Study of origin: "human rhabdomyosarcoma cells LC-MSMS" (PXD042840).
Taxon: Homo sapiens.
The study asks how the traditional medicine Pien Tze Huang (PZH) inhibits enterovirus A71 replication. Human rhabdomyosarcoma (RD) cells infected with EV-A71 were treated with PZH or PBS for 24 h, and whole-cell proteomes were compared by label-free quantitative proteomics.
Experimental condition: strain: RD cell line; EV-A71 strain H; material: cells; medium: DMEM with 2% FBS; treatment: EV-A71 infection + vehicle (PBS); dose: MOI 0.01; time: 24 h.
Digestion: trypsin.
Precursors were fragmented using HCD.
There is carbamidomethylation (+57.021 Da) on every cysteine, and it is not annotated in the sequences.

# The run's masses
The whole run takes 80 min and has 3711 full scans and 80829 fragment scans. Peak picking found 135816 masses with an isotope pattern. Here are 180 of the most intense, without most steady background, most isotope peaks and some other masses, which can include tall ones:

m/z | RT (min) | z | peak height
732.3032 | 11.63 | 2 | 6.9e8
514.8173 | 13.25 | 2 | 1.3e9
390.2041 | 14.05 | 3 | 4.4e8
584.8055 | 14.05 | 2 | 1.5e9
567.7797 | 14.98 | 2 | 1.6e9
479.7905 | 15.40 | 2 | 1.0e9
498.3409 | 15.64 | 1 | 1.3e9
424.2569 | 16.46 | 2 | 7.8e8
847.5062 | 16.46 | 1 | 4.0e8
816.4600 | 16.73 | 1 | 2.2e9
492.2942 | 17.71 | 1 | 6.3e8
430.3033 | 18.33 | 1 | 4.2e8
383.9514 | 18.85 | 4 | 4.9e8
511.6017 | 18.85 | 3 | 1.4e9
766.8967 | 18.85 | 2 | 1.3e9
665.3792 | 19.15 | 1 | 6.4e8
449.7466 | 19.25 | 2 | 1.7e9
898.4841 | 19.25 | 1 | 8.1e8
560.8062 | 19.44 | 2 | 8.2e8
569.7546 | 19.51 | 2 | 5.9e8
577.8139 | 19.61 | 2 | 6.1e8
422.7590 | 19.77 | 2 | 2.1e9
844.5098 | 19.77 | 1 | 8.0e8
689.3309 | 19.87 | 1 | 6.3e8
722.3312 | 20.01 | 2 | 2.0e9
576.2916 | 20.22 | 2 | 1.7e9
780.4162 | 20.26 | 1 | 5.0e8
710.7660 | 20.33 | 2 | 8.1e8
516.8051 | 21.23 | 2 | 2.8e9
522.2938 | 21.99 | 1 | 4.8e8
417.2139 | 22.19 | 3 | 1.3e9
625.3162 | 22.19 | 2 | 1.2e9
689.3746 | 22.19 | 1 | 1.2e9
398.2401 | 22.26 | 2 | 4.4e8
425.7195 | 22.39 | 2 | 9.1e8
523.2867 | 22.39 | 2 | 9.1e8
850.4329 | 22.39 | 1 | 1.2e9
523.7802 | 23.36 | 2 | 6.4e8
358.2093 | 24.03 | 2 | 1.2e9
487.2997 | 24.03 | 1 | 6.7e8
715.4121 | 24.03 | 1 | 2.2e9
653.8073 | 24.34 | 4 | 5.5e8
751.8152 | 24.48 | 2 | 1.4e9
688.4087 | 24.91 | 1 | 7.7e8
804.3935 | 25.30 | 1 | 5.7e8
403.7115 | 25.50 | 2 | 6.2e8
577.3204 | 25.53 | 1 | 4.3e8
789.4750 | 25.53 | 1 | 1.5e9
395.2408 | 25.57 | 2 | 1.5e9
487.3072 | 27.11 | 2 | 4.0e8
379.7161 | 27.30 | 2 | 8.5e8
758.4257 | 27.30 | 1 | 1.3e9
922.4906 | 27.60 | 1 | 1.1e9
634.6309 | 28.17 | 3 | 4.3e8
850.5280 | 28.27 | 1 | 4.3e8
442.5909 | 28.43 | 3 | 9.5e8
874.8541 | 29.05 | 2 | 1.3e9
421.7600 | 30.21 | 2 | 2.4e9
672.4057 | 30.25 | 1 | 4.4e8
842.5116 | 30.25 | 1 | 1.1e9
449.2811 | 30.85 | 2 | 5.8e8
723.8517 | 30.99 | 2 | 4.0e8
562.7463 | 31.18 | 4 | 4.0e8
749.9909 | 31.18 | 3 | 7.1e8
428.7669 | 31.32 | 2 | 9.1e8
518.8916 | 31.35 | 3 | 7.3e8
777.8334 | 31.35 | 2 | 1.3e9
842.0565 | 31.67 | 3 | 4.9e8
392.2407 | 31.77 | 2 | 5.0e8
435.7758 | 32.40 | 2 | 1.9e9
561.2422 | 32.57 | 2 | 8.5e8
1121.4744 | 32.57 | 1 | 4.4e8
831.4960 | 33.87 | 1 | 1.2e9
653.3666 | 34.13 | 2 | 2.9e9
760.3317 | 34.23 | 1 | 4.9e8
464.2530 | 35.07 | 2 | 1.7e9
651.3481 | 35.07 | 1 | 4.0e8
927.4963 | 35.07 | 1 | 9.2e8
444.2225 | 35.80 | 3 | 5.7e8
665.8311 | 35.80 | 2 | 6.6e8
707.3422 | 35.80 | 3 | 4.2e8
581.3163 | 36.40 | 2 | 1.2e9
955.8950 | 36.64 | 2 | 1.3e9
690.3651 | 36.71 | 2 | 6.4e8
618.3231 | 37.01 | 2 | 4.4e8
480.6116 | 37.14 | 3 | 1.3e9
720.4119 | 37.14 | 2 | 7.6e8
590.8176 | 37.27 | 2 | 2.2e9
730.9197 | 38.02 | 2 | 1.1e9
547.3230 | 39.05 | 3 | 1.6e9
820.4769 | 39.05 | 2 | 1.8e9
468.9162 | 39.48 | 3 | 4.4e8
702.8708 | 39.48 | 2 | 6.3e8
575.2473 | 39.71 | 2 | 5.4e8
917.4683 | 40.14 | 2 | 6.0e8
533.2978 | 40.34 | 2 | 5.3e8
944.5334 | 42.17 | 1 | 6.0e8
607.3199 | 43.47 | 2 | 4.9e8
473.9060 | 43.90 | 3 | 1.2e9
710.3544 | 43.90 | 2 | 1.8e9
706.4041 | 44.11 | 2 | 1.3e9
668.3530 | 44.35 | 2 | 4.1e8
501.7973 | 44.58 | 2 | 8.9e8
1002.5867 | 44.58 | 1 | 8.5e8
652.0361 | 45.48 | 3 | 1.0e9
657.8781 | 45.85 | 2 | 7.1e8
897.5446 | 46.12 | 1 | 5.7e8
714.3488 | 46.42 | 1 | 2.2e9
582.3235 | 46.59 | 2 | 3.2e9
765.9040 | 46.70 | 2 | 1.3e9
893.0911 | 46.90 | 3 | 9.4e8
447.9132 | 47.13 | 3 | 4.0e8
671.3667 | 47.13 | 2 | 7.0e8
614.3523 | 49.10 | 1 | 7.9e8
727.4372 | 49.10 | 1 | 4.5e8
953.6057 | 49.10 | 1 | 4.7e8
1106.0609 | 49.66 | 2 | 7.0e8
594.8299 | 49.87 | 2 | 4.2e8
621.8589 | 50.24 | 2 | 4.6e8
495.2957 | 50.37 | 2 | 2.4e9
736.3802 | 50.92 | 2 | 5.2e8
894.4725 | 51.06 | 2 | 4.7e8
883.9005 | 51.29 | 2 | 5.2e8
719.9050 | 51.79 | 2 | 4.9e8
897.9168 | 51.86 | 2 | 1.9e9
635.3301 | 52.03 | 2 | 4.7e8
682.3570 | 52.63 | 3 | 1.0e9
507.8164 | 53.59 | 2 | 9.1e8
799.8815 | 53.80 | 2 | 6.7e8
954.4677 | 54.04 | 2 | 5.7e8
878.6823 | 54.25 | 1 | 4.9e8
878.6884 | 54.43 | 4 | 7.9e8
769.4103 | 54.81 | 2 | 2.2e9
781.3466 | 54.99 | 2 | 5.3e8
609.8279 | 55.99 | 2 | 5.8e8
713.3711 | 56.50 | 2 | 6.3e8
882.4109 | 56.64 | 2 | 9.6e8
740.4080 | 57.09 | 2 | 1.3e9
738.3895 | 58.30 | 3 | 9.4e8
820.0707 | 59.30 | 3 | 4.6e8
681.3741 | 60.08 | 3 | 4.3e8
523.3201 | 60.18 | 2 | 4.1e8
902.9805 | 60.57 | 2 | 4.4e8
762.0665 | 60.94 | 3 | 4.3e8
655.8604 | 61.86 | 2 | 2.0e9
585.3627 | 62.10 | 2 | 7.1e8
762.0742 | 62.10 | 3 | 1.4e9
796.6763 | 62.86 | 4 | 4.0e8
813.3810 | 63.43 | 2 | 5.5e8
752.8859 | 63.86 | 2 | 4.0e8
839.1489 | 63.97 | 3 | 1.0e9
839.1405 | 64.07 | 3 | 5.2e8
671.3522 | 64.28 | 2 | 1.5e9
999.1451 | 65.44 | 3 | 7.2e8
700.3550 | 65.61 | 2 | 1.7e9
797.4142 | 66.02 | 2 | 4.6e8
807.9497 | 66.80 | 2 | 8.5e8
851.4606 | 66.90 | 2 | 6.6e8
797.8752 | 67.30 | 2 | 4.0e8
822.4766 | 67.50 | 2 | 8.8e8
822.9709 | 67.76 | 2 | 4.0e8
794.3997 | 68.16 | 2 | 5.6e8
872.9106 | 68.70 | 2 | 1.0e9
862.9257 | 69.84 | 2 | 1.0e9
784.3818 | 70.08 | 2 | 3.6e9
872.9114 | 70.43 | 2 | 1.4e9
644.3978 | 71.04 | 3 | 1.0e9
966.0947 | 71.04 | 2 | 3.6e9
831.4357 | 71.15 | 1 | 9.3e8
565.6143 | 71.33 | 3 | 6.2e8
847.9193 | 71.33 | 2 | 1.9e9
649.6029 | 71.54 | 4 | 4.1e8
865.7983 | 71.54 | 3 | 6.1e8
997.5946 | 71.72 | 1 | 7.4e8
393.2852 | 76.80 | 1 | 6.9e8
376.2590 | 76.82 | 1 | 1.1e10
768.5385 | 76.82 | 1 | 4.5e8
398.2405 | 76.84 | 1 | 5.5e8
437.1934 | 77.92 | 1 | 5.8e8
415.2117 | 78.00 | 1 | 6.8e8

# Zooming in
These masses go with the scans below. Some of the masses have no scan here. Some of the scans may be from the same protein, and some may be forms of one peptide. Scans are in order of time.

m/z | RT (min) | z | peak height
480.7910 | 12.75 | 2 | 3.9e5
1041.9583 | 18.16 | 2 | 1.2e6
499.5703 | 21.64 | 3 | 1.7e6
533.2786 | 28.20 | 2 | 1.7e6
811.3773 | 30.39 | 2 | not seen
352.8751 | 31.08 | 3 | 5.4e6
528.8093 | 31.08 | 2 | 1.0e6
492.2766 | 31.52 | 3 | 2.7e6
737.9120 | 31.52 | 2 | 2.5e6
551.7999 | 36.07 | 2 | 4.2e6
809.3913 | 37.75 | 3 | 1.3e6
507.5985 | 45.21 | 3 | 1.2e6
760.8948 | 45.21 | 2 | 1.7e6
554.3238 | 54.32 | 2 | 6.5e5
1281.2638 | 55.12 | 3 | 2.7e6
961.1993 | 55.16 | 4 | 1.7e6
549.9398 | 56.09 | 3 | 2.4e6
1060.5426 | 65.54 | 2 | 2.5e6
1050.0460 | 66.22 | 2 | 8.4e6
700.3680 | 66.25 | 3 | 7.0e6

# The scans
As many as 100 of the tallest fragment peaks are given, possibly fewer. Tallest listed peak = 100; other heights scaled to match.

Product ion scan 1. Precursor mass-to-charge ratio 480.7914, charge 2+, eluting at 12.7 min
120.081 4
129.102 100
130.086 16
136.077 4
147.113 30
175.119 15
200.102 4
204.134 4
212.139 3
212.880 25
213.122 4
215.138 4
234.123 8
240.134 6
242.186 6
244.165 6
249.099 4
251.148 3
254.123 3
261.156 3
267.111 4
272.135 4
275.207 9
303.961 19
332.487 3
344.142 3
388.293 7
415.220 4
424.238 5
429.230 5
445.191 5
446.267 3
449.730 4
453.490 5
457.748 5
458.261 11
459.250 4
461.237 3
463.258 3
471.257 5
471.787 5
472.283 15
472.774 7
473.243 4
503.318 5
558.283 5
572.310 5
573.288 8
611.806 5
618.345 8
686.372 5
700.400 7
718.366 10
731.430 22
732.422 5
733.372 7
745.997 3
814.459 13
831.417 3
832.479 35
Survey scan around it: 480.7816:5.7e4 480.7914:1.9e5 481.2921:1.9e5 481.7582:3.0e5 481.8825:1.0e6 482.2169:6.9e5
Peptide: KTIDDLKK (very high)
Protein: Unconventional prefoldin RPB5 interactor 1 (URI1, O94763)
Explained peaks: 147.11 [y1], 275.21 [y2], 388.29 [y3], 503.32 [y4], 618.35 [y5], 731.43 [y6], 832.48 [y7], 458.26 [b4], 573.29 [b5], 686.37 [b6], 814.46 [b7], 129.10 [y1-H2O], 130.09 [y1-NH3], 212.14 [b2-H2O], 213.12 [b2-NH3], 471.79 [prec-H2O++], 344.14 [int. IDD], 445.19 [int. TIDD]

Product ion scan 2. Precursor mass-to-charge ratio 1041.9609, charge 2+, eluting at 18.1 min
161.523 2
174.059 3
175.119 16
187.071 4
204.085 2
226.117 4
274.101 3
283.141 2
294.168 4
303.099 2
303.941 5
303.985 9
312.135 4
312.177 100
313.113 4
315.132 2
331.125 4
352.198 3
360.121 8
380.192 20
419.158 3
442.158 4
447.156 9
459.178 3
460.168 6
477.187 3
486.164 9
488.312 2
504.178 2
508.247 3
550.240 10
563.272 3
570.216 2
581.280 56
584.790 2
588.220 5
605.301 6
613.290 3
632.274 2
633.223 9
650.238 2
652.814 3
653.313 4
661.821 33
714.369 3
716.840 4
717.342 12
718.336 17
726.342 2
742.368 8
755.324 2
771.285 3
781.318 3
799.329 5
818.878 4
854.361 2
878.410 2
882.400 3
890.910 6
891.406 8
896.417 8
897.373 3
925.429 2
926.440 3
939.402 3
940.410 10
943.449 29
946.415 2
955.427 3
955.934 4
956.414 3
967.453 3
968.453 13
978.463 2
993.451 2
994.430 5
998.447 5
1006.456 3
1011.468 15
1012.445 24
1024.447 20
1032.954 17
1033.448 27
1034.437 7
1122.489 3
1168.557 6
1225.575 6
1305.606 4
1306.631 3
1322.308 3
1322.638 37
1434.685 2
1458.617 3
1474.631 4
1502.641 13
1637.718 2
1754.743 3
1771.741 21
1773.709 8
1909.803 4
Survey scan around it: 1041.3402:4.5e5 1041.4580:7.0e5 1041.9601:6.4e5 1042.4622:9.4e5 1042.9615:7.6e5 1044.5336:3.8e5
Peptide: [+42.0106]-MEGSGEQPGPQPQHPGDHR (very high)
Protein: tRNA (adenine(58)-N(1))-methyltransferase non-catalytic subunit TRM6 (TRMT6, Q9UJA5)
Explained peaks: 175.12 [y1], 312.18 [y2], 581.28 [y5], 718.34 [y6], 943.45 [y8], 1168.56 [y10], 584.79 [y10++], 1225.58 [y11], 613.29 [y11++], 1322.64 [y12], 661.82 [y12++], 818.88 [y15++], 890.91 [y17++], 955.43 [y18++], 174.06 [b1], 303.10 [b2], 360.12 [b3], 447.16 [b4], 504.18 [b5], 633.22 [b6], 1502.64 [b14], 1771.74 [b17], 294.17 [y2-H2O], 563.27 [y5-H2O], 925.43 [y8-H2O], 926.44 [y8-NH3], 1305.61 [y12-NH3], 652.81 [y12-H2O++], 653.31 [y12-NH3++], 716.84 [y13-H2O++], 717.34 [y13-NH3++], 882.40 [y17-NH3++], 946.42 [y18-H2O++], 486.16 [b5-H2O], 419.16 [a4], 1474.63 [a14], 1032.95 [prec-H2O++], 1033.45 [prec-NH3++], 187.07 [int. EG], 226.12 [int. QP], 283.14 [int. QPG], 315.13 [int. GEQ], 331.13 [int. EGSG], 380.19 [int. QPGP], 605.30 [int. PGPQPQ], 891.41 [y17++ M+1], 955.93 [y18++ M+1]

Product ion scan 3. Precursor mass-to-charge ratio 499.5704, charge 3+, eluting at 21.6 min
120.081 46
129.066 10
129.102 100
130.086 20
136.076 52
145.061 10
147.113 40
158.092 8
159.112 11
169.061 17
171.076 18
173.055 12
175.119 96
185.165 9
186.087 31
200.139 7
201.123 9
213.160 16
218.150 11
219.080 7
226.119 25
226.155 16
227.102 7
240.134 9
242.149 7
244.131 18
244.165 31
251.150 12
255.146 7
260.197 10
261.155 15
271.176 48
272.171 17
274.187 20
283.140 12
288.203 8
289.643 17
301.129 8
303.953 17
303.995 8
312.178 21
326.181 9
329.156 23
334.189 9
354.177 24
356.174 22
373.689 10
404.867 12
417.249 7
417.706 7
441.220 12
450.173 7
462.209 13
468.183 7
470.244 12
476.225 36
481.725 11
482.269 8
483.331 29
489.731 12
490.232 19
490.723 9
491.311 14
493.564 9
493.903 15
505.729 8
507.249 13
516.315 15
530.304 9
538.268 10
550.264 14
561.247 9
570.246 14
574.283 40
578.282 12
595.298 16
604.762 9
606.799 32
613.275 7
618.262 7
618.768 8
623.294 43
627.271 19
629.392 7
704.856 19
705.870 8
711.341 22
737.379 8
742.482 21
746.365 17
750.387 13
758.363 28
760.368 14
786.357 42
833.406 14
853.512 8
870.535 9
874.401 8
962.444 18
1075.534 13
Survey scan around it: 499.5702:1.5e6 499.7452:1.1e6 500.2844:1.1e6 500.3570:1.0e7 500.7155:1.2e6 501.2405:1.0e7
Peptide: RGDFFYHSENPK (very high)
Protein: Transmembrane protein 43 (TMEM43, Q9BTV4)
Explained peaks: 147.11 [y1], 244.17 [y2], 244.13 [y4++], 574.28 [y5], 711.34 [y6], 356.17 [y6++], 874.40 [y7], 329.16 [b3], 476.23 [b4], 623.29 [b5], 786.36 [b6], 462.21 [b7++], 505.73 [b8++], 570.25 [b9++], 627.27 [b10++], 129.10 [y1-H2O], 130.09 [y1-NH3], 226.16 [y2-H2O], 561.25 [b9-H2O++], 618.26 [b10-H2O++], 595.30 [a5], 758.36 [a6], 493.56 [prec-H2O+++], 468.18 [int. HSEN], 120.08 [imm(F)], 136.08 [imm(Y)], 493.90 [prec-H2O+++ M+1], 618.77 [b10-H2O++ M+1]

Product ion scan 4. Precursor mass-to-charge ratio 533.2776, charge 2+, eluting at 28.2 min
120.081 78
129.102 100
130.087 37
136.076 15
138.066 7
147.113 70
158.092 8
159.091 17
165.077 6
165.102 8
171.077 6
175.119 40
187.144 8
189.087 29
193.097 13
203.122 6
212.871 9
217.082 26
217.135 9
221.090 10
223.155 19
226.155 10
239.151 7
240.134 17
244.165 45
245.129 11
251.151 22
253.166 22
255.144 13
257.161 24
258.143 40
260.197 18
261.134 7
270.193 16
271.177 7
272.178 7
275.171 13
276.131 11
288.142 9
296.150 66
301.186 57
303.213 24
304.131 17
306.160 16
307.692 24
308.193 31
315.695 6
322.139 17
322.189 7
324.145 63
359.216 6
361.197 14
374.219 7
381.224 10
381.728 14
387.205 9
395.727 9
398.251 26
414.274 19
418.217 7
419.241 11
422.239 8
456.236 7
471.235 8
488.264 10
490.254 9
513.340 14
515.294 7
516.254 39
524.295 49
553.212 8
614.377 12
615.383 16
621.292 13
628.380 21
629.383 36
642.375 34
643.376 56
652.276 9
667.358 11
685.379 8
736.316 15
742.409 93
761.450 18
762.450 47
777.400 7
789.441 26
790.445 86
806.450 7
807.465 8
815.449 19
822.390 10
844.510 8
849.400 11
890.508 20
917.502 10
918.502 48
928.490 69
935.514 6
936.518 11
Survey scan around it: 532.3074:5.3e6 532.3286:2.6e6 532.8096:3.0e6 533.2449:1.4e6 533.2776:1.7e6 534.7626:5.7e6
Peptide: HWGGN[+0.9840]VLGPK (very high)
Protein: Large ribosomal subunit protein eL8 (RPL7A, P62424)
Explained peaks: 147.11 [y1], 244.17 [y2], 301.19 [y3], 414.27 [y4], 513.34 [y5], 742.41 [y8], 928.49 [y9], 324.15 [b2], 553.21 [b5], 822.39 [b8], 129.10 [y1-H2O], 130.09 [y1-NH3], 226.16 [y2-H2O], 456.24 [y9-NH3++], 296.15 [a2], 159.09 [imm(W)]

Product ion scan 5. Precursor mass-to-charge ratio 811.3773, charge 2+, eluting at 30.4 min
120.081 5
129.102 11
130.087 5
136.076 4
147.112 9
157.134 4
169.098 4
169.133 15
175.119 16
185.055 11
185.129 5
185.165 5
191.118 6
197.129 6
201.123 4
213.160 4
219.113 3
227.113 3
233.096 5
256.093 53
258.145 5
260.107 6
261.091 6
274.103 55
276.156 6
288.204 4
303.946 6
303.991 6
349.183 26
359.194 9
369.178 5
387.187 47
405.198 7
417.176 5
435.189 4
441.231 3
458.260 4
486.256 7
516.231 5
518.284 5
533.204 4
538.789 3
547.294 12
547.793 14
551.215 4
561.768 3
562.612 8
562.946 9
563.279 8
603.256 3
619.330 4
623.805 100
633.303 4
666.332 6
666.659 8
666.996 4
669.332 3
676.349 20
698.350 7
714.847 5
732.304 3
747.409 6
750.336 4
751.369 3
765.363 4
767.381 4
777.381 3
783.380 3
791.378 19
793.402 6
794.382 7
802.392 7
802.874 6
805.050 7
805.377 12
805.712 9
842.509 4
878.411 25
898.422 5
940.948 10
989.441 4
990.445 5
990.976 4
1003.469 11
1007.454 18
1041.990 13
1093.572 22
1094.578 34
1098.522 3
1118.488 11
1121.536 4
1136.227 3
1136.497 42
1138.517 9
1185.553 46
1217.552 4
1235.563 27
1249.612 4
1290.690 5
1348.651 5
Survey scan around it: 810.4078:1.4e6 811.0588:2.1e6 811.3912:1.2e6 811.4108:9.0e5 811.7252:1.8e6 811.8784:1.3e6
Peptide: DSALVEESN[+0.9840]GTLEEK (very high)
Protein: tRNA (adenine(58)-N(1))-methyltransferase non-catalytic subunit TRM6 (TRMT6, Q9UJA5)
Explained peaks: 147.11 [y1], 276.16 [y2], 405.20 [y3], 518.28 [y4], 619.33 [y5], 676.35 [y6], 791.38 [y7], 878.41 [y8], 1007.45 [y9], 1136.50 [y10], 1235.56 [y11], 1348.65 [y12], 274.10 [b3], 387.19 [b4], 486.26 [b5], 1217.55 [b12], 129.10 [y1-H2O], 130.09 [y1-NH3], 258.15 [y2-H2O], 989.44 [y9-H2O], 1118.49 [y10-H2O], 185.06 [b2-H2O], 256.09 [b3-H2O], 369.18 [b4-H2O], 359.19 [a4], 458.26 [a5]

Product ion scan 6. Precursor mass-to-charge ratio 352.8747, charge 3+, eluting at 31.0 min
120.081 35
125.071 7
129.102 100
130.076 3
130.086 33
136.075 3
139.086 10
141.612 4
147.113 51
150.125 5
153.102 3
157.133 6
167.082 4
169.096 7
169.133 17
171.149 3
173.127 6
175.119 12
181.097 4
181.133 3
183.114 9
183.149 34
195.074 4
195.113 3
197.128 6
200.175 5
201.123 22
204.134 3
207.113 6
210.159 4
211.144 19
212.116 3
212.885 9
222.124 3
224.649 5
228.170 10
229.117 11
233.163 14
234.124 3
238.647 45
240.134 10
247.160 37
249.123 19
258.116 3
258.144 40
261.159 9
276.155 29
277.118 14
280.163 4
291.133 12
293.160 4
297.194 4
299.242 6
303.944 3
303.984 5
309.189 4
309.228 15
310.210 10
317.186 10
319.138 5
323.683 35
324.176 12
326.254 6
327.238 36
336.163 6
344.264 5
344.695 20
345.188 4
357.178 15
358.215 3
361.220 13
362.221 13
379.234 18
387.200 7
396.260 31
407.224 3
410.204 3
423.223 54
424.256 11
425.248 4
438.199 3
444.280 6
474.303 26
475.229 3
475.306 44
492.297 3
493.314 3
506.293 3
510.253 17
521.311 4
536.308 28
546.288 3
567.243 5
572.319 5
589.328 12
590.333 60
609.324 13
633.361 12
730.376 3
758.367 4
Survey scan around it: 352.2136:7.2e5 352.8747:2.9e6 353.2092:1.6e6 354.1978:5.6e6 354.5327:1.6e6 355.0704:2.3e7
Peptide: KVVN[-17.0265]PLFEK (high)
Protein: Large ribosomal subunit protein eL8 (RPL7A, P62424)
Explained peaks: 147.11 [y1], 276.16 [y2], 423.22 [y3], 212.12 [y3++], 536.31 [y4], 633.36 [y5], 317.19 [y5++], 730.38 [y6], 228.17 [b2], 327.24 [b3], 424.26 [b4], 521.31 [b5], 261.16 [b5++], 129.10 [y1-H2O], 130.09 [y1-NH3], 258.14 [y2-H2O], 357.18 [y6-NH3++], 210.16 [b2-H2O], 211.14 [b2-NH3], 309.23 [b3-H2O], 310.21 [b3-NH3], 407.22 [b4-NH3], 309.19 [b6-NH3++], 200.18 [a2], 299.24 [a3], 396.26 [a4], 493.31 [a5], 358.22 [int. PLF], 120.08 [imm(F)]

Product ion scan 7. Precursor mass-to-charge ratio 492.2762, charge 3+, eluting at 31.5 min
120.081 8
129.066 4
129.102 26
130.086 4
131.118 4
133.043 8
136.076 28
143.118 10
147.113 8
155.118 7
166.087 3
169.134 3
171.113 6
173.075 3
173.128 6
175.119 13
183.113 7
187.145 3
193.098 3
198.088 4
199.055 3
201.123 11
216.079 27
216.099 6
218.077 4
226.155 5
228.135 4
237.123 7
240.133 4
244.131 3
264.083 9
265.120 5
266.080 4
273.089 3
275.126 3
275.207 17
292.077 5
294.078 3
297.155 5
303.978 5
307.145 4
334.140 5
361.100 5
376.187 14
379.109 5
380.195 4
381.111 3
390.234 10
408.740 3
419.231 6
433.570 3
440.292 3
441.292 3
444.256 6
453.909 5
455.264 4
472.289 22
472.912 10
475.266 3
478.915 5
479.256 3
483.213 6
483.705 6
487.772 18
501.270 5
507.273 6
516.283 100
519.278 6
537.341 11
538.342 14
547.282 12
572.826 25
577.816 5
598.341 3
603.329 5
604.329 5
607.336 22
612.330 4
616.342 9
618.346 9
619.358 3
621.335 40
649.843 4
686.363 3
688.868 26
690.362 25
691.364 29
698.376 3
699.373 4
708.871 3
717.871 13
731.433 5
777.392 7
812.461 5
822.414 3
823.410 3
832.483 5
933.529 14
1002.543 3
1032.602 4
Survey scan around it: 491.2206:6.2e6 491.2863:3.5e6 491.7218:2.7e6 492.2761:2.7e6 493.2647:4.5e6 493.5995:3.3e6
Peptide: AGVNTVTTLVEN[+0.9840]KK (high)
Protein: Large ribosomal subunit protein eL8 (RPL7A, P62424)
Explained peaks: 147.11 [y1], 275.21 [y2], 390.23 [y3], 519.28 [y4], 618.35 [y5], 731.43 [y6], 832.48 [y7], 933.53 [y8], 1032.60 [y9], 129.07 [b2], 228.14 [b3], 129.10 [y1-H2O], 130.09 [y1-NH3], 501.27 [y4-H2O]

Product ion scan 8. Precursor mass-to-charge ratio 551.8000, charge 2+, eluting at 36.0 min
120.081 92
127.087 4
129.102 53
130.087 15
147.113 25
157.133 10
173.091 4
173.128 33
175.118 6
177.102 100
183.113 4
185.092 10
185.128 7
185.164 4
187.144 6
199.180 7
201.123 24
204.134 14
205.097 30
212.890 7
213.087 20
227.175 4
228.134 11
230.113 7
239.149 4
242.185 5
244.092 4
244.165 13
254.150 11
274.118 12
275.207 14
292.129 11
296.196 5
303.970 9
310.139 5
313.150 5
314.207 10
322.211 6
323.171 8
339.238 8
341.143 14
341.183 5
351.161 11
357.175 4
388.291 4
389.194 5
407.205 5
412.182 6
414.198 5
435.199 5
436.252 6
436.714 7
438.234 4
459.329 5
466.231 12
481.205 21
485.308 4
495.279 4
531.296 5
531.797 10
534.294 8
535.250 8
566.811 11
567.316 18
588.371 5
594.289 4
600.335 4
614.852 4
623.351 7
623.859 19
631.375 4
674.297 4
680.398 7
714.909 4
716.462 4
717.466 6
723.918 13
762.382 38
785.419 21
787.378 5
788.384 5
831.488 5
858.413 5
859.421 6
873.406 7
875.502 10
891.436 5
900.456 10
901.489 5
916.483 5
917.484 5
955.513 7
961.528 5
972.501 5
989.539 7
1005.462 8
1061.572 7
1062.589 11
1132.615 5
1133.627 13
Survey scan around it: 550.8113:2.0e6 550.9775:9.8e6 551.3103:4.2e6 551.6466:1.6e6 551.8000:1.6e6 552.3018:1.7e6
Peptide: FGIGQDIQPK (high)
Protein: Large ribosomal subunit protein eL8 (RPL7A, P62424)
Explained peaks: 147.11 [y1], 244.17 [y2], 485.31 [y4], 600.34 [y5], 785.42 [y7], 955.51 [y9], 205.10 [b2], 859.42 [b8], 129.10 [y1-H2O], 130.09 [y1-NH3], 177.10 [a2], 228.13 [int. GIG], 357.18 [int. QDI], 414.20 [int. IGQD], 120.08 [imm(F)]

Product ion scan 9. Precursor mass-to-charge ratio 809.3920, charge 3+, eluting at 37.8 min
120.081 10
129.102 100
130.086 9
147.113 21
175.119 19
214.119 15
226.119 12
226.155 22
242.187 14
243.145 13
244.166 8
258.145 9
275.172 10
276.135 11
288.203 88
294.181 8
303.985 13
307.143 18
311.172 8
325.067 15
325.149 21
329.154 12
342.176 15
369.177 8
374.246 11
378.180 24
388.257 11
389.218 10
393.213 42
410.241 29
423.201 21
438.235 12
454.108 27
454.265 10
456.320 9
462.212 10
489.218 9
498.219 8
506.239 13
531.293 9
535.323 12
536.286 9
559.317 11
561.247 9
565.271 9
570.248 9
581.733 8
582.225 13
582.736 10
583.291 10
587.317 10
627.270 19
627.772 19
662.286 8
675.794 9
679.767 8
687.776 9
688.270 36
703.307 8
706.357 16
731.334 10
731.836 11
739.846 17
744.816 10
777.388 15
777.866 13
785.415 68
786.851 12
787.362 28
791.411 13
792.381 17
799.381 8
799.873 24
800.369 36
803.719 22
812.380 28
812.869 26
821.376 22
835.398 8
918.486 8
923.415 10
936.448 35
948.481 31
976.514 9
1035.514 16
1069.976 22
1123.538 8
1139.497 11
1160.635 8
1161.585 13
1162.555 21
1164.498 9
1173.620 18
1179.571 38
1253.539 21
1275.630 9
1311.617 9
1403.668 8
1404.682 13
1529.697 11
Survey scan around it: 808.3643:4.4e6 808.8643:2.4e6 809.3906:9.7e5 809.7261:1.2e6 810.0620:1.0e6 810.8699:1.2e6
Against scan 3, the neutral mass is about 929.46 Da heavier. The peaks in common include scan 3's b3, b7++, b9++ and b10++. Shifted by that mass: scan 3's y2 to 1173.62 (y10 here).
Peptide: RGDFFYHSENPKYPEVGDLR (very high)
Protein: Transmembrane protein 43 (TMEM43, Q9BTV4)
Explained peaks: 175.12 [y1], 288.20 [y2], 559.32 [y5], 785.42 [y7], 393.21 [y7++], 948.48 [y8], 1173.62 [y10], 587.32 [y10++], 329.15 [b3], 923.42 [b7], 462.21 [b7++], 1139.50 [b9], 570.25 [b9++], 1253.54 [b10], 627.27 [b10++], 675.79 [b11++], 739.85 [b12++], 821.38 [b13++], 1069.98 [b18++], 561.25 [b9-H2O++], 731.33 [b12-NH3++], 812.38 [b13-H2O++], 812.87 [b13-NH3++], 803.72 [prec-NH3+++], 389.22 [int. PKY], 498.22 [int. PEVGD], 120.08 [imm(F)], 627.77 [b10++ M+1], 731.84 [b12-NH3++ M+1]

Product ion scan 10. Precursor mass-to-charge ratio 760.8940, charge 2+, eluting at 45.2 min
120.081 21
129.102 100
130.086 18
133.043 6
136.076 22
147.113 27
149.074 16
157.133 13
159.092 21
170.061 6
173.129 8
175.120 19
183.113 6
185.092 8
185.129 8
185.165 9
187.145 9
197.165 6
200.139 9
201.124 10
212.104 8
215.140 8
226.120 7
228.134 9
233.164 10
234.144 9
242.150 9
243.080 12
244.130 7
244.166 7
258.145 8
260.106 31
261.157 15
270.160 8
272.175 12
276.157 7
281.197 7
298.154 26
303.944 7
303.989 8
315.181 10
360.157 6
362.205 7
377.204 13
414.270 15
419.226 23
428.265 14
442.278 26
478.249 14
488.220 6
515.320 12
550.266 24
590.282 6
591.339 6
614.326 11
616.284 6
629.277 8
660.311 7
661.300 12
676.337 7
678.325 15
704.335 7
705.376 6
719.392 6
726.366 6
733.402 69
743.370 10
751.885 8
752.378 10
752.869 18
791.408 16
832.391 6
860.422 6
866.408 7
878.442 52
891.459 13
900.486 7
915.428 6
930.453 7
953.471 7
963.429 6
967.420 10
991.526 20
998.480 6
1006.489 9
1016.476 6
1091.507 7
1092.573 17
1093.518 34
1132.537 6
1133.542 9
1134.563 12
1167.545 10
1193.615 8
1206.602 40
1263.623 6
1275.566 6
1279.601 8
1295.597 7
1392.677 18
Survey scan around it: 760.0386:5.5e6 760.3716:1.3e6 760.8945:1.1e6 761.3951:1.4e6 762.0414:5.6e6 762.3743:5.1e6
Peptide: KWISDWNLTTEK (very high)
Protein: Eukaryotic translation initiation factor 3 subunit M (EIF3M, Q7L2H7)
Explained peaks: 147.11 [y1], 276.16 [y2], 377.20 [y3], 478.25 [y4], 591.34 [y5], 705.38 [y6], 891.46 [y7], 1006.49 [y8], 1093.52 [y9], 1206.60 [y10], 1392.68 [y11], 315.18 [b2], 428.27 [b3], 930.45 [b7], 129.10 [y1-H2O], 130.09 [y1-NH3], 258.15 [y2-H2O], 298.15 [b2-NH3], 751.89 [prec-H2O++], 752.38 [prec-NH3++], 159.09 [imm(W)]

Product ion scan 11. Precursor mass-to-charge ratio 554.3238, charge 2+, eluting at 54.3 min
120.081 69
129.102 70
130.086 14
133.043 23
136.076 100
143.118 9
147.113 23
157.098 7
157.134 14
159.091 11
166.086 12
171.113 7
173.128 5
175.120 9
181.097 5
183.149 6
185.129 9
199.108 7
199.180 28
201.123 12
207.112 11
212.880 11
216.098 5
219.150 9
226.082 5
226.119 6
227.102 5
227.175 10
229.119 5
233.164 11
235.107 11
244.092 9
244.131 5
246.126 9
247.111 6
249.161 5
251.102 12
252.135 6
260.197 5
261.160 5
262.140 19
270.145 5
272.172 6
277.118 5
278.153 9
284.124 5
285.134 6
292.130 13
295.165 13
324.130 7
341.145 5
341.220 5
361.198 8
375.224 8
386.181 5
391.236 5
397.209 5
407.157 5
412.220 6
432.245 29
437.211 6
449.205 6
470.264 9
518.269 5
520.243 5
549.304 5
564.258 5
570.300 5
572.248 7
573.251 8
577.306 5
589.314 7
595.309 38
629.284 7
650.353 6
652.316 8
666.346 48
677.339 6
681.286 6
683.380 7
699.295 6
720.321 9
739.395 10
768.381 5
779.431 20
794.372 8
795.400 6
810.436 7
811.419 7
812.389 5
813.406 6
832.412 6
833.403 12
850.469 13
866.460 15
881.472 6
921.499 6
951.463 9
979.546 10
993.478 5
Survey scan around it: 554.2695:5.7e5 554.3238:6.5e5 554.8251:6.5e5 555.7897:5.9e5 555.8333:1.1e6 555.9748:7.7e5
Peptide: KLAAFWLMK (high)
Protein: Regulator of microtubule dynamics protein 1 (RMDN1, Q96DB5)
Explained peaks: 147.11 [y1], 278.15 [y2], 391.24 [y3], 866.46 [y7], 979.55 [y8], 129.10 [y1-H2O], 130.09 [y1-NH3], 120.08 [imm(F)], 159.09 [imm(W)]

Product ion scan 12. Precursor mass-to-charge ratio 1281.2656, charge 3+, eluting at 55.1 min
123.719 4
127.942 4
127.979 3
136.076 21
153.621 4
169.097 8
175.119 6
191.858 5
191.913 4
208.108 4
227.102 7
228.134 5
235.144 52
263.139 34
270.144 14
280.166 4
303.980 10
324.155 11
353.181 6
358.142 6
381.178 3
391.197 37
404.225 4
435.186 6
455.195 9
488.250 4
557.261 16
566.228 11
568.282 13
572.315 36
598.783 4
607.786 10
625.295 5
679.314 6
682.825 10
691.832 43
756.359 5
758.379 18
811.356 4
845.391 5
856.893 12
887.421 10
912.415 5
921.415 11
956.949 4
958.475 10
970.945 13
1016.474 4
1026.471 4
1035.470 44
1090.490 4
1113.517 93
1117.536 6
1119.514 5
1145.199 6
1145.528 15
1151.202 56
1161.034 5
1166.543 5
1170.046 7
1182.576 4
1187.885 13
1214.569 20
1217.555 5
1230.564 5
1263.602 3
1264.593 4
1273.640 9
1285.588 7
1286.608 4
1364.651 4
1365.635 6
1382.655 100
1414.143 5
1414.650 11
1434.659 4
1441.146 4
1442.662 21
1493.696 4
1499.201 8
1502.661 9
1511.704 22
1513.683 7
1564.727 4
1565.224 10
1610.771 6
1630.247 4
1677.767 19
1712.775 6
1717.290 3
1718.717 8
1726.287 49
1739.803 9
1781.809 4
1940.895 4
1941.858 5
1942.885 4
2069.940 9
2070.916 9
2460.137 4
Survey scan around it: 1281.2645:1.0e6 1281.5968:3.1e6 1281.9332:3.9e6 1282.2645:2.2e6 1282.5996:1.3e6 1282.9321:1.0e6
Peptide: YVQPPEMIGPMRPEQFSDEVEPATPEEGEPATQR (very high)
Protein: G antigen 12G (GAGE12G, P0CL81) (or a close relative)
Explained peaks: 175.12 [y1], 404.23 [y3], 572.32 [y5], 758.38 [y7], 887.42 [y8], 1016.47 [y9], 1113.52 [y10], 557.26 [y10++], 1214.57 [y11], 607.79 [y11++], 1285.59 [y12], 1382.66 [y13], 691.83 [y13++], 1511.70 [y14], 756.36 [y14++], 1610.77 [y15], 1739.80 [y16], 1941.86 [y18], 1365.64 [y24++], 1414.14 [y25++], 1442.66 [y26++], 1499.20 [y27++], 1564.73 [y28++], 1677.77 [y30++], 1726.29 [y31++], 1151.20 [y31+++], 263.14 [b2], 391.20 [b3], 488.25 [b4], 845.39 [b7], 958.48 [b8], 2460.14 [b21], 1230.56 [b21++], 598.78 [y11-H2O++], 1364.65 [y13-H2O], 682.83 [y13-H2O++], 1493.70 [y14-H2O], 2070.92 [y19-H2O], 1717.29 [y31-H2O++], 1781.81 [y32-NH3++], 568.28 [b5-NH3], 235.14 [a2], 169.10 [int. PA], 227.10 [int. PE], 228.13 [int. VQ], 270.14 [int. PAT], 324.16 [int. PPE], 358.14 [int. PEM], 455.20 [int. PPEM], 136.08 [imm(Y)], 1414.65 [y25++ M+1], 1565.22 [y28++ M+1]

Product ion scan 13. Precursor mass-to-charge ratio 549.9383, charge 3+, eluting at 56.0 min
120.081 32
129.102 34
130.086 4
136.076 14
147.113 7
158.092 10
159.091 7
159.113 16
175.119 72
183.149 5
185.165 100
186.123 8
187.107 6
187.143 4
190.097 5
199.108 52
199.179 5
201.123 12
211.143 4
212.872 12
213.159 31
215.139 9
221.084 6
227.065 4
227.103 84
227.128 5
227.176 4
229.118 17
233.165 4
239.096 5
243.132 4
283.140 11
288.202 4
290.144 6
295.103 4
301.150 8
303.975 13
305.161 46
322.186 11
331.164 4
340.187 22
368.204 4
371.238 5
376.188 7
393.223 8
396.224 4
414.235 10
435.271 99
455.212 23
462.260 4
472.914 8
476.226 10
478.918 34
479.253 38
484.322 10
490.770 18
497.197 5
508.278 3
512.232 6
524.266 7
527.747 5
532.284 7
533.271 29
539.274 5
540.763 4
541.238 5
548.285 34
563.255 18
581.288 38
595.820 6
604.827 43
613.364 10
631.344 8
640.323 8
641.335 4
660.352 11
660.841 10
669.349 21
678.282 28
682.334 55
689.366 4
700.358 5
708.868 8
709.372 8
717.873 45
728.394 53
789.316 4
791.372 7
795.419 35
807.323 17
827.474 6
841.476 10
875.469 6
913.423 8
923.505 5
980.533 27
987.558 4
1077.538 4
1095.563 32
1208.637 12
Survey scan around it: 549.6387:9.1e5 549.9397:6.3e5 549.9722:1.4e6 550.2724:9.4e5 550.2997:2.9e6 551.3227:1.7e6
Peptide: RLTLEDLEDSWDR (very high)
Protein: Pre-mRNA-processing-splicing factor 8 (PRPF8, Q6P2Q9)
Explained peaks: 175.12 [y1], 290.14 [y2], 476.23 [y3], 563.26 [y4], 678.28 [y5], 807.32 [y6], 371.24 [b3], 186.12 [b3++], 484.32 [b4], 613.36 [b5], 728.39 [b6], 841.48 [b7], 158.09 [y1-NH3], 789.32 [y6-H2O], 159.09 [imm(W)]

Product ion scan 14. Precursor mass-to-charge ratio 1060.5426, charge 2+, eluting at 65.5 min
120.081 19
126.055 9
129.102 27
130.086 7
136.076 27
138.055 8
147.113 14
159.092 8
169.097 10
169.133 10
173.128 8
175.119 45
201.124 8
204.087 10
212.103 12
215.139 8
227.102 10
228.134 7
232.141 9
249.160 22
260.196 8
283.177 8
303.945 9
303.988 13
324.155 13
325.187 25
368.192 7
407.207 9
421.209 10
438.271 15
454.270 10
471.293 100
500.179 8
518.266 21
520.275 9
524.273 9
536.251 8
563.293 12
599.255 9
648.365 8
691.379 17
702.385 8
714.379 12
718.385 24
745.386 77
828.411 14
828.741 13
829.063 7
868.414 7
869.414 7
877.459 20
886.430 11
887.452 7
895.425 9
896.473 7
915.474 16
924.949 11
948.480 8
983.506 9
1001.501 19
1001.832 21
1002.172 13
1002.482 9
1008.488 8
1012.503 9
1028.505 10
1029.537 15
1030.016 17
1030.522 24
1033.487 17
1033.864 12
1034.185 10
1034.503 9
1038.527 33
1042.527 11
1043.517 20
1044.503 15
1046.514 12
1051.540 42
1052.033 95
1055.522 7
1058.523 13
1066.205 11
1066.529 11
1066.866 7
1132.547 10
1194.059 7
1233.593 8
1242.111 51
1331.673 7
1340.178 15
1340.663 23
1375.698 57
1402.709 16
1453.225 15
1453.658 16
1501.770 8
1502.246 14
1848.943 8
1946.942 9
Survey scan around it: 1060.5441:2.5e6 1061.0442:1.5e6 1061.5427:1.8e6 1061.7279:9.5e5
Peptide: PGGLLLGDVAPNFEANTTVGR plus a sodium ion in place of a proton (+21.982 Da), site not determined (low)
Protein: Peroxiredoxin-6 (PRDX6, P30041), if the peptide is right
Explained peaks: 175.12 [y1], 232.14 [y2], 718.39 [y7], 1375.70 [y13], 983.51 [y19++], 212.10 [b3], 325.19 [b4], 438.27 [b5], 745.39 [b8], 1402.71 [b14], 1051.54 [prec-H2O++], 1052.03 [prec-NH3++], 228.13 [int. GGL], 421.21 [int. LLGD[+21.9819]], 120.08 [imm(F)]

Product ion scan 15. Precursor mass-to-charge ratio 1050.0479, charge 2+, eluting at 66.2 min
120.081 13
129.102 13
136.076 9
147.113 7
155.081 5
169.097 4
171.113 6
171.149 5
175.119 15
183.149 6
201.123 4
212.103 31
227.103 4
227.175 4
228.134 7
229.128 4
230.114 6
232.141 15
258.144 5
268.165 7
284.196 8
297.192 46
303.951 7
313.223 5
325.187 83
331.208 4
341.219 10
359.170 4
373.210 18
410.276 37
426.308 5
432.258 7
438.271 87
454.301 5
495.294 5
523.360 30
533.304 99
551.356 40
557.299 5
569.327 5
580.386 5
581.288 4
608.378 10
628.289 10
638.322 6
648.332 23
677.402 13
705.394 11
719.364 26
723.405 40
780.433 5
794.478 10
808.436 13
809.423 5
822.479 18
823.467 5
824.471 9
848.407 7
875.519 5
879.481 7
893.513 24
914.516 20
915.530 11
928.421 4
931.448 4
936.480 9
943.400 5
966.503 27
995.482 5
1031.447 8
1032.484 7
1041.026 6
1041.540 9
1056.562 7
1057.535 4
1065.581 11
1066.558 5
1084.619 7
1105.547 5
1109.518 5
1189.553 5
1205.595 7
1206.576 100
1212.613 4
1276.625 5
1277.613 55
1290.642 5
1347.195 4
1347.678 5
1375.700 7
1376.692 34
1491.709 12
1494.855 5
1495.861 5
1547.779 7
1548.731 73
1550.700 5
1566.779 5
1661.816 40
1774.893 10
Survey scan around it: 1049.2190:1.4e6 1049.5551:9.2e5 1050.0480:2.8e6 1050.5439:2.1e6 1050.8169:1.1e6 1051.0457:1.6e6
Peptide: PGGLLLGDVAPNFEAN[+0.9840]TTVGR (very high)
Protein: Peroxiredoxin-6 (PRDX6, P30041)
Explained peaks: 175.12 [y1], 232.14 [y2], 331.21 [y3], 432.26 [y4], 533.30 [y5], 648.33 [y6], 719.36 [y7], 848.41 [y8], 995.48 [y9], 1109.52 [y10], 1206.58 [y11], 1277.61 [y12], 1376.69 [y13], 1491.71 [y14], 1548.73 [y15], 1661.82 [y16], 1774.89 [y17], 155.08 [b2], 212.10 [b3], 325.19 [b4], 438.27 [b5], 551.36 [b6], 608.38 [b7], 723.41 [b8], 822.48 [b9], 893.51 [b10], 1566.78 [b16], 1189.55 [y11-NH3], 705.39 [b8-H2O], 297.19 [a4], 410.28 [a5], 523.36 [a6], 580.39 [a7], 794.48 [a9], 169.10 [int. AP], 171.11 [int. GL], 201.12 [int. TV], 227.18 [int. LL], 228.13 [int. GGL], 258.14 [int. TVG], 268.17 [int. VAP], 284.20 [int. GLL], 341.22 [int. GGLL], 359.17 [int. PNF], 120.08 [imm(F)]

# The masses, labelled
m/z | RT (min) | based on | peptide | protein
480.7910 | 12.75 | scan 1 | KTIDDLKK | URI1
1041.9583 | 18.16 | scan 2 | [+42.0106]-MEGSGEQPGPQPQHPGDHR | TRMT6
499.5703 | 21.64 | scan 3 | RGDFFYHSENPK | TMEM43
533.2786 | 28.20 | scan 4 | HWGGN[+0.9840]VLGPK | RPL7A
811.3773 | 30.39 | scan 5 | DSALVEESN[+0.9840]GTLEEK | TRMT6
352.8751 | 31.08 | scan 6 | KVVN[-17.0265]PLFEK | RPL7A
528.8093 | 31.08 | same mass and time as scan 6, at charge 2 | KVVN[-17.0265]PLFEK | RPL7A
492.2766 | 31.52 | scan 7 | AGVNTVTTLVEN[+0.9840]KK | RPL7A
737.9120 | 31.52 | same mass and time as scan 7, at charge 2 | AGVNTVTTLVEN[+0.9840]KK | RPL7A
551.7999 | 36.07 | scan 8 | FGIGQDIQPK | RPL7A
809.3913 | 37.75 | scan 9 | RGDFFYHSENPKYPEVGDLR | TMEM43
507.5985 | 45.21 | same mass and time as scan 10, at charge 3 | KWISDWNLTTEK | EIF3M
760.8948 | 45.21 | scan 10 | KWISDWNLTTEK | EIF3M
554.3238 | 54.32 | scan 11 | KLAAFWLMK | RMDN1
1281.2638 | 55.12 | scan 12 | YVQPPEMIGPMRPEQFSDEVEPATPEEGEPATQR | GAGE12G (or a close relative)
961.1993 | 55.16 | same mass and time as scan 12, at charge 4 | YVQPPEMIGPMRPEQFSDEVEPATPEEGEPATQR | GAGE12G (or a close relative)
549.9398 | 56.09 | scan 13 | RLTLEDLEDSWDR | PRPF8
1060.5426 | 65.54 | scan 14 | PGGLLLGDVAPNFEANTTVGR with a sodium ion in place of a proton (+21.982 Da) (unlocalised) (only a guess) | PRDX6, if the peptide is right
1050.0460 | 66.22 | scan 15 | PGGLLLGDVAPNFEAN[+0.9840]TTVGR | PRDX6
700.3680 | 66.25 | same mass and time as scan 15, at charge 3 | PGGLLLGDVAPNFEAN[+0.9840]TTVGR | PRDX6

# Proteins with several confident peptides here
- Scans 2 and 5: 2 peptides of tRNA (adenine(58)-N(1))-methyltransferase non-catalytic subunit TRM6 (TRMT6, Q9UJA5). These scans cover residues 1-19 and 281-295 of its 497 residues.
- Scans 3 and 9: 2 peptides of Transmembrane protein 43 (TMEM43, Q9BTV4). These scans cover residues 221-240 of its 400 residues.
- Scans 4, 6, 7 and 8: 4 peptides of Large ribosomal subunit protein eL8 (RPL7A, P62424). These scans cover residues 26-34, 39-48, 138-151 and 236-245 of its 266 residues.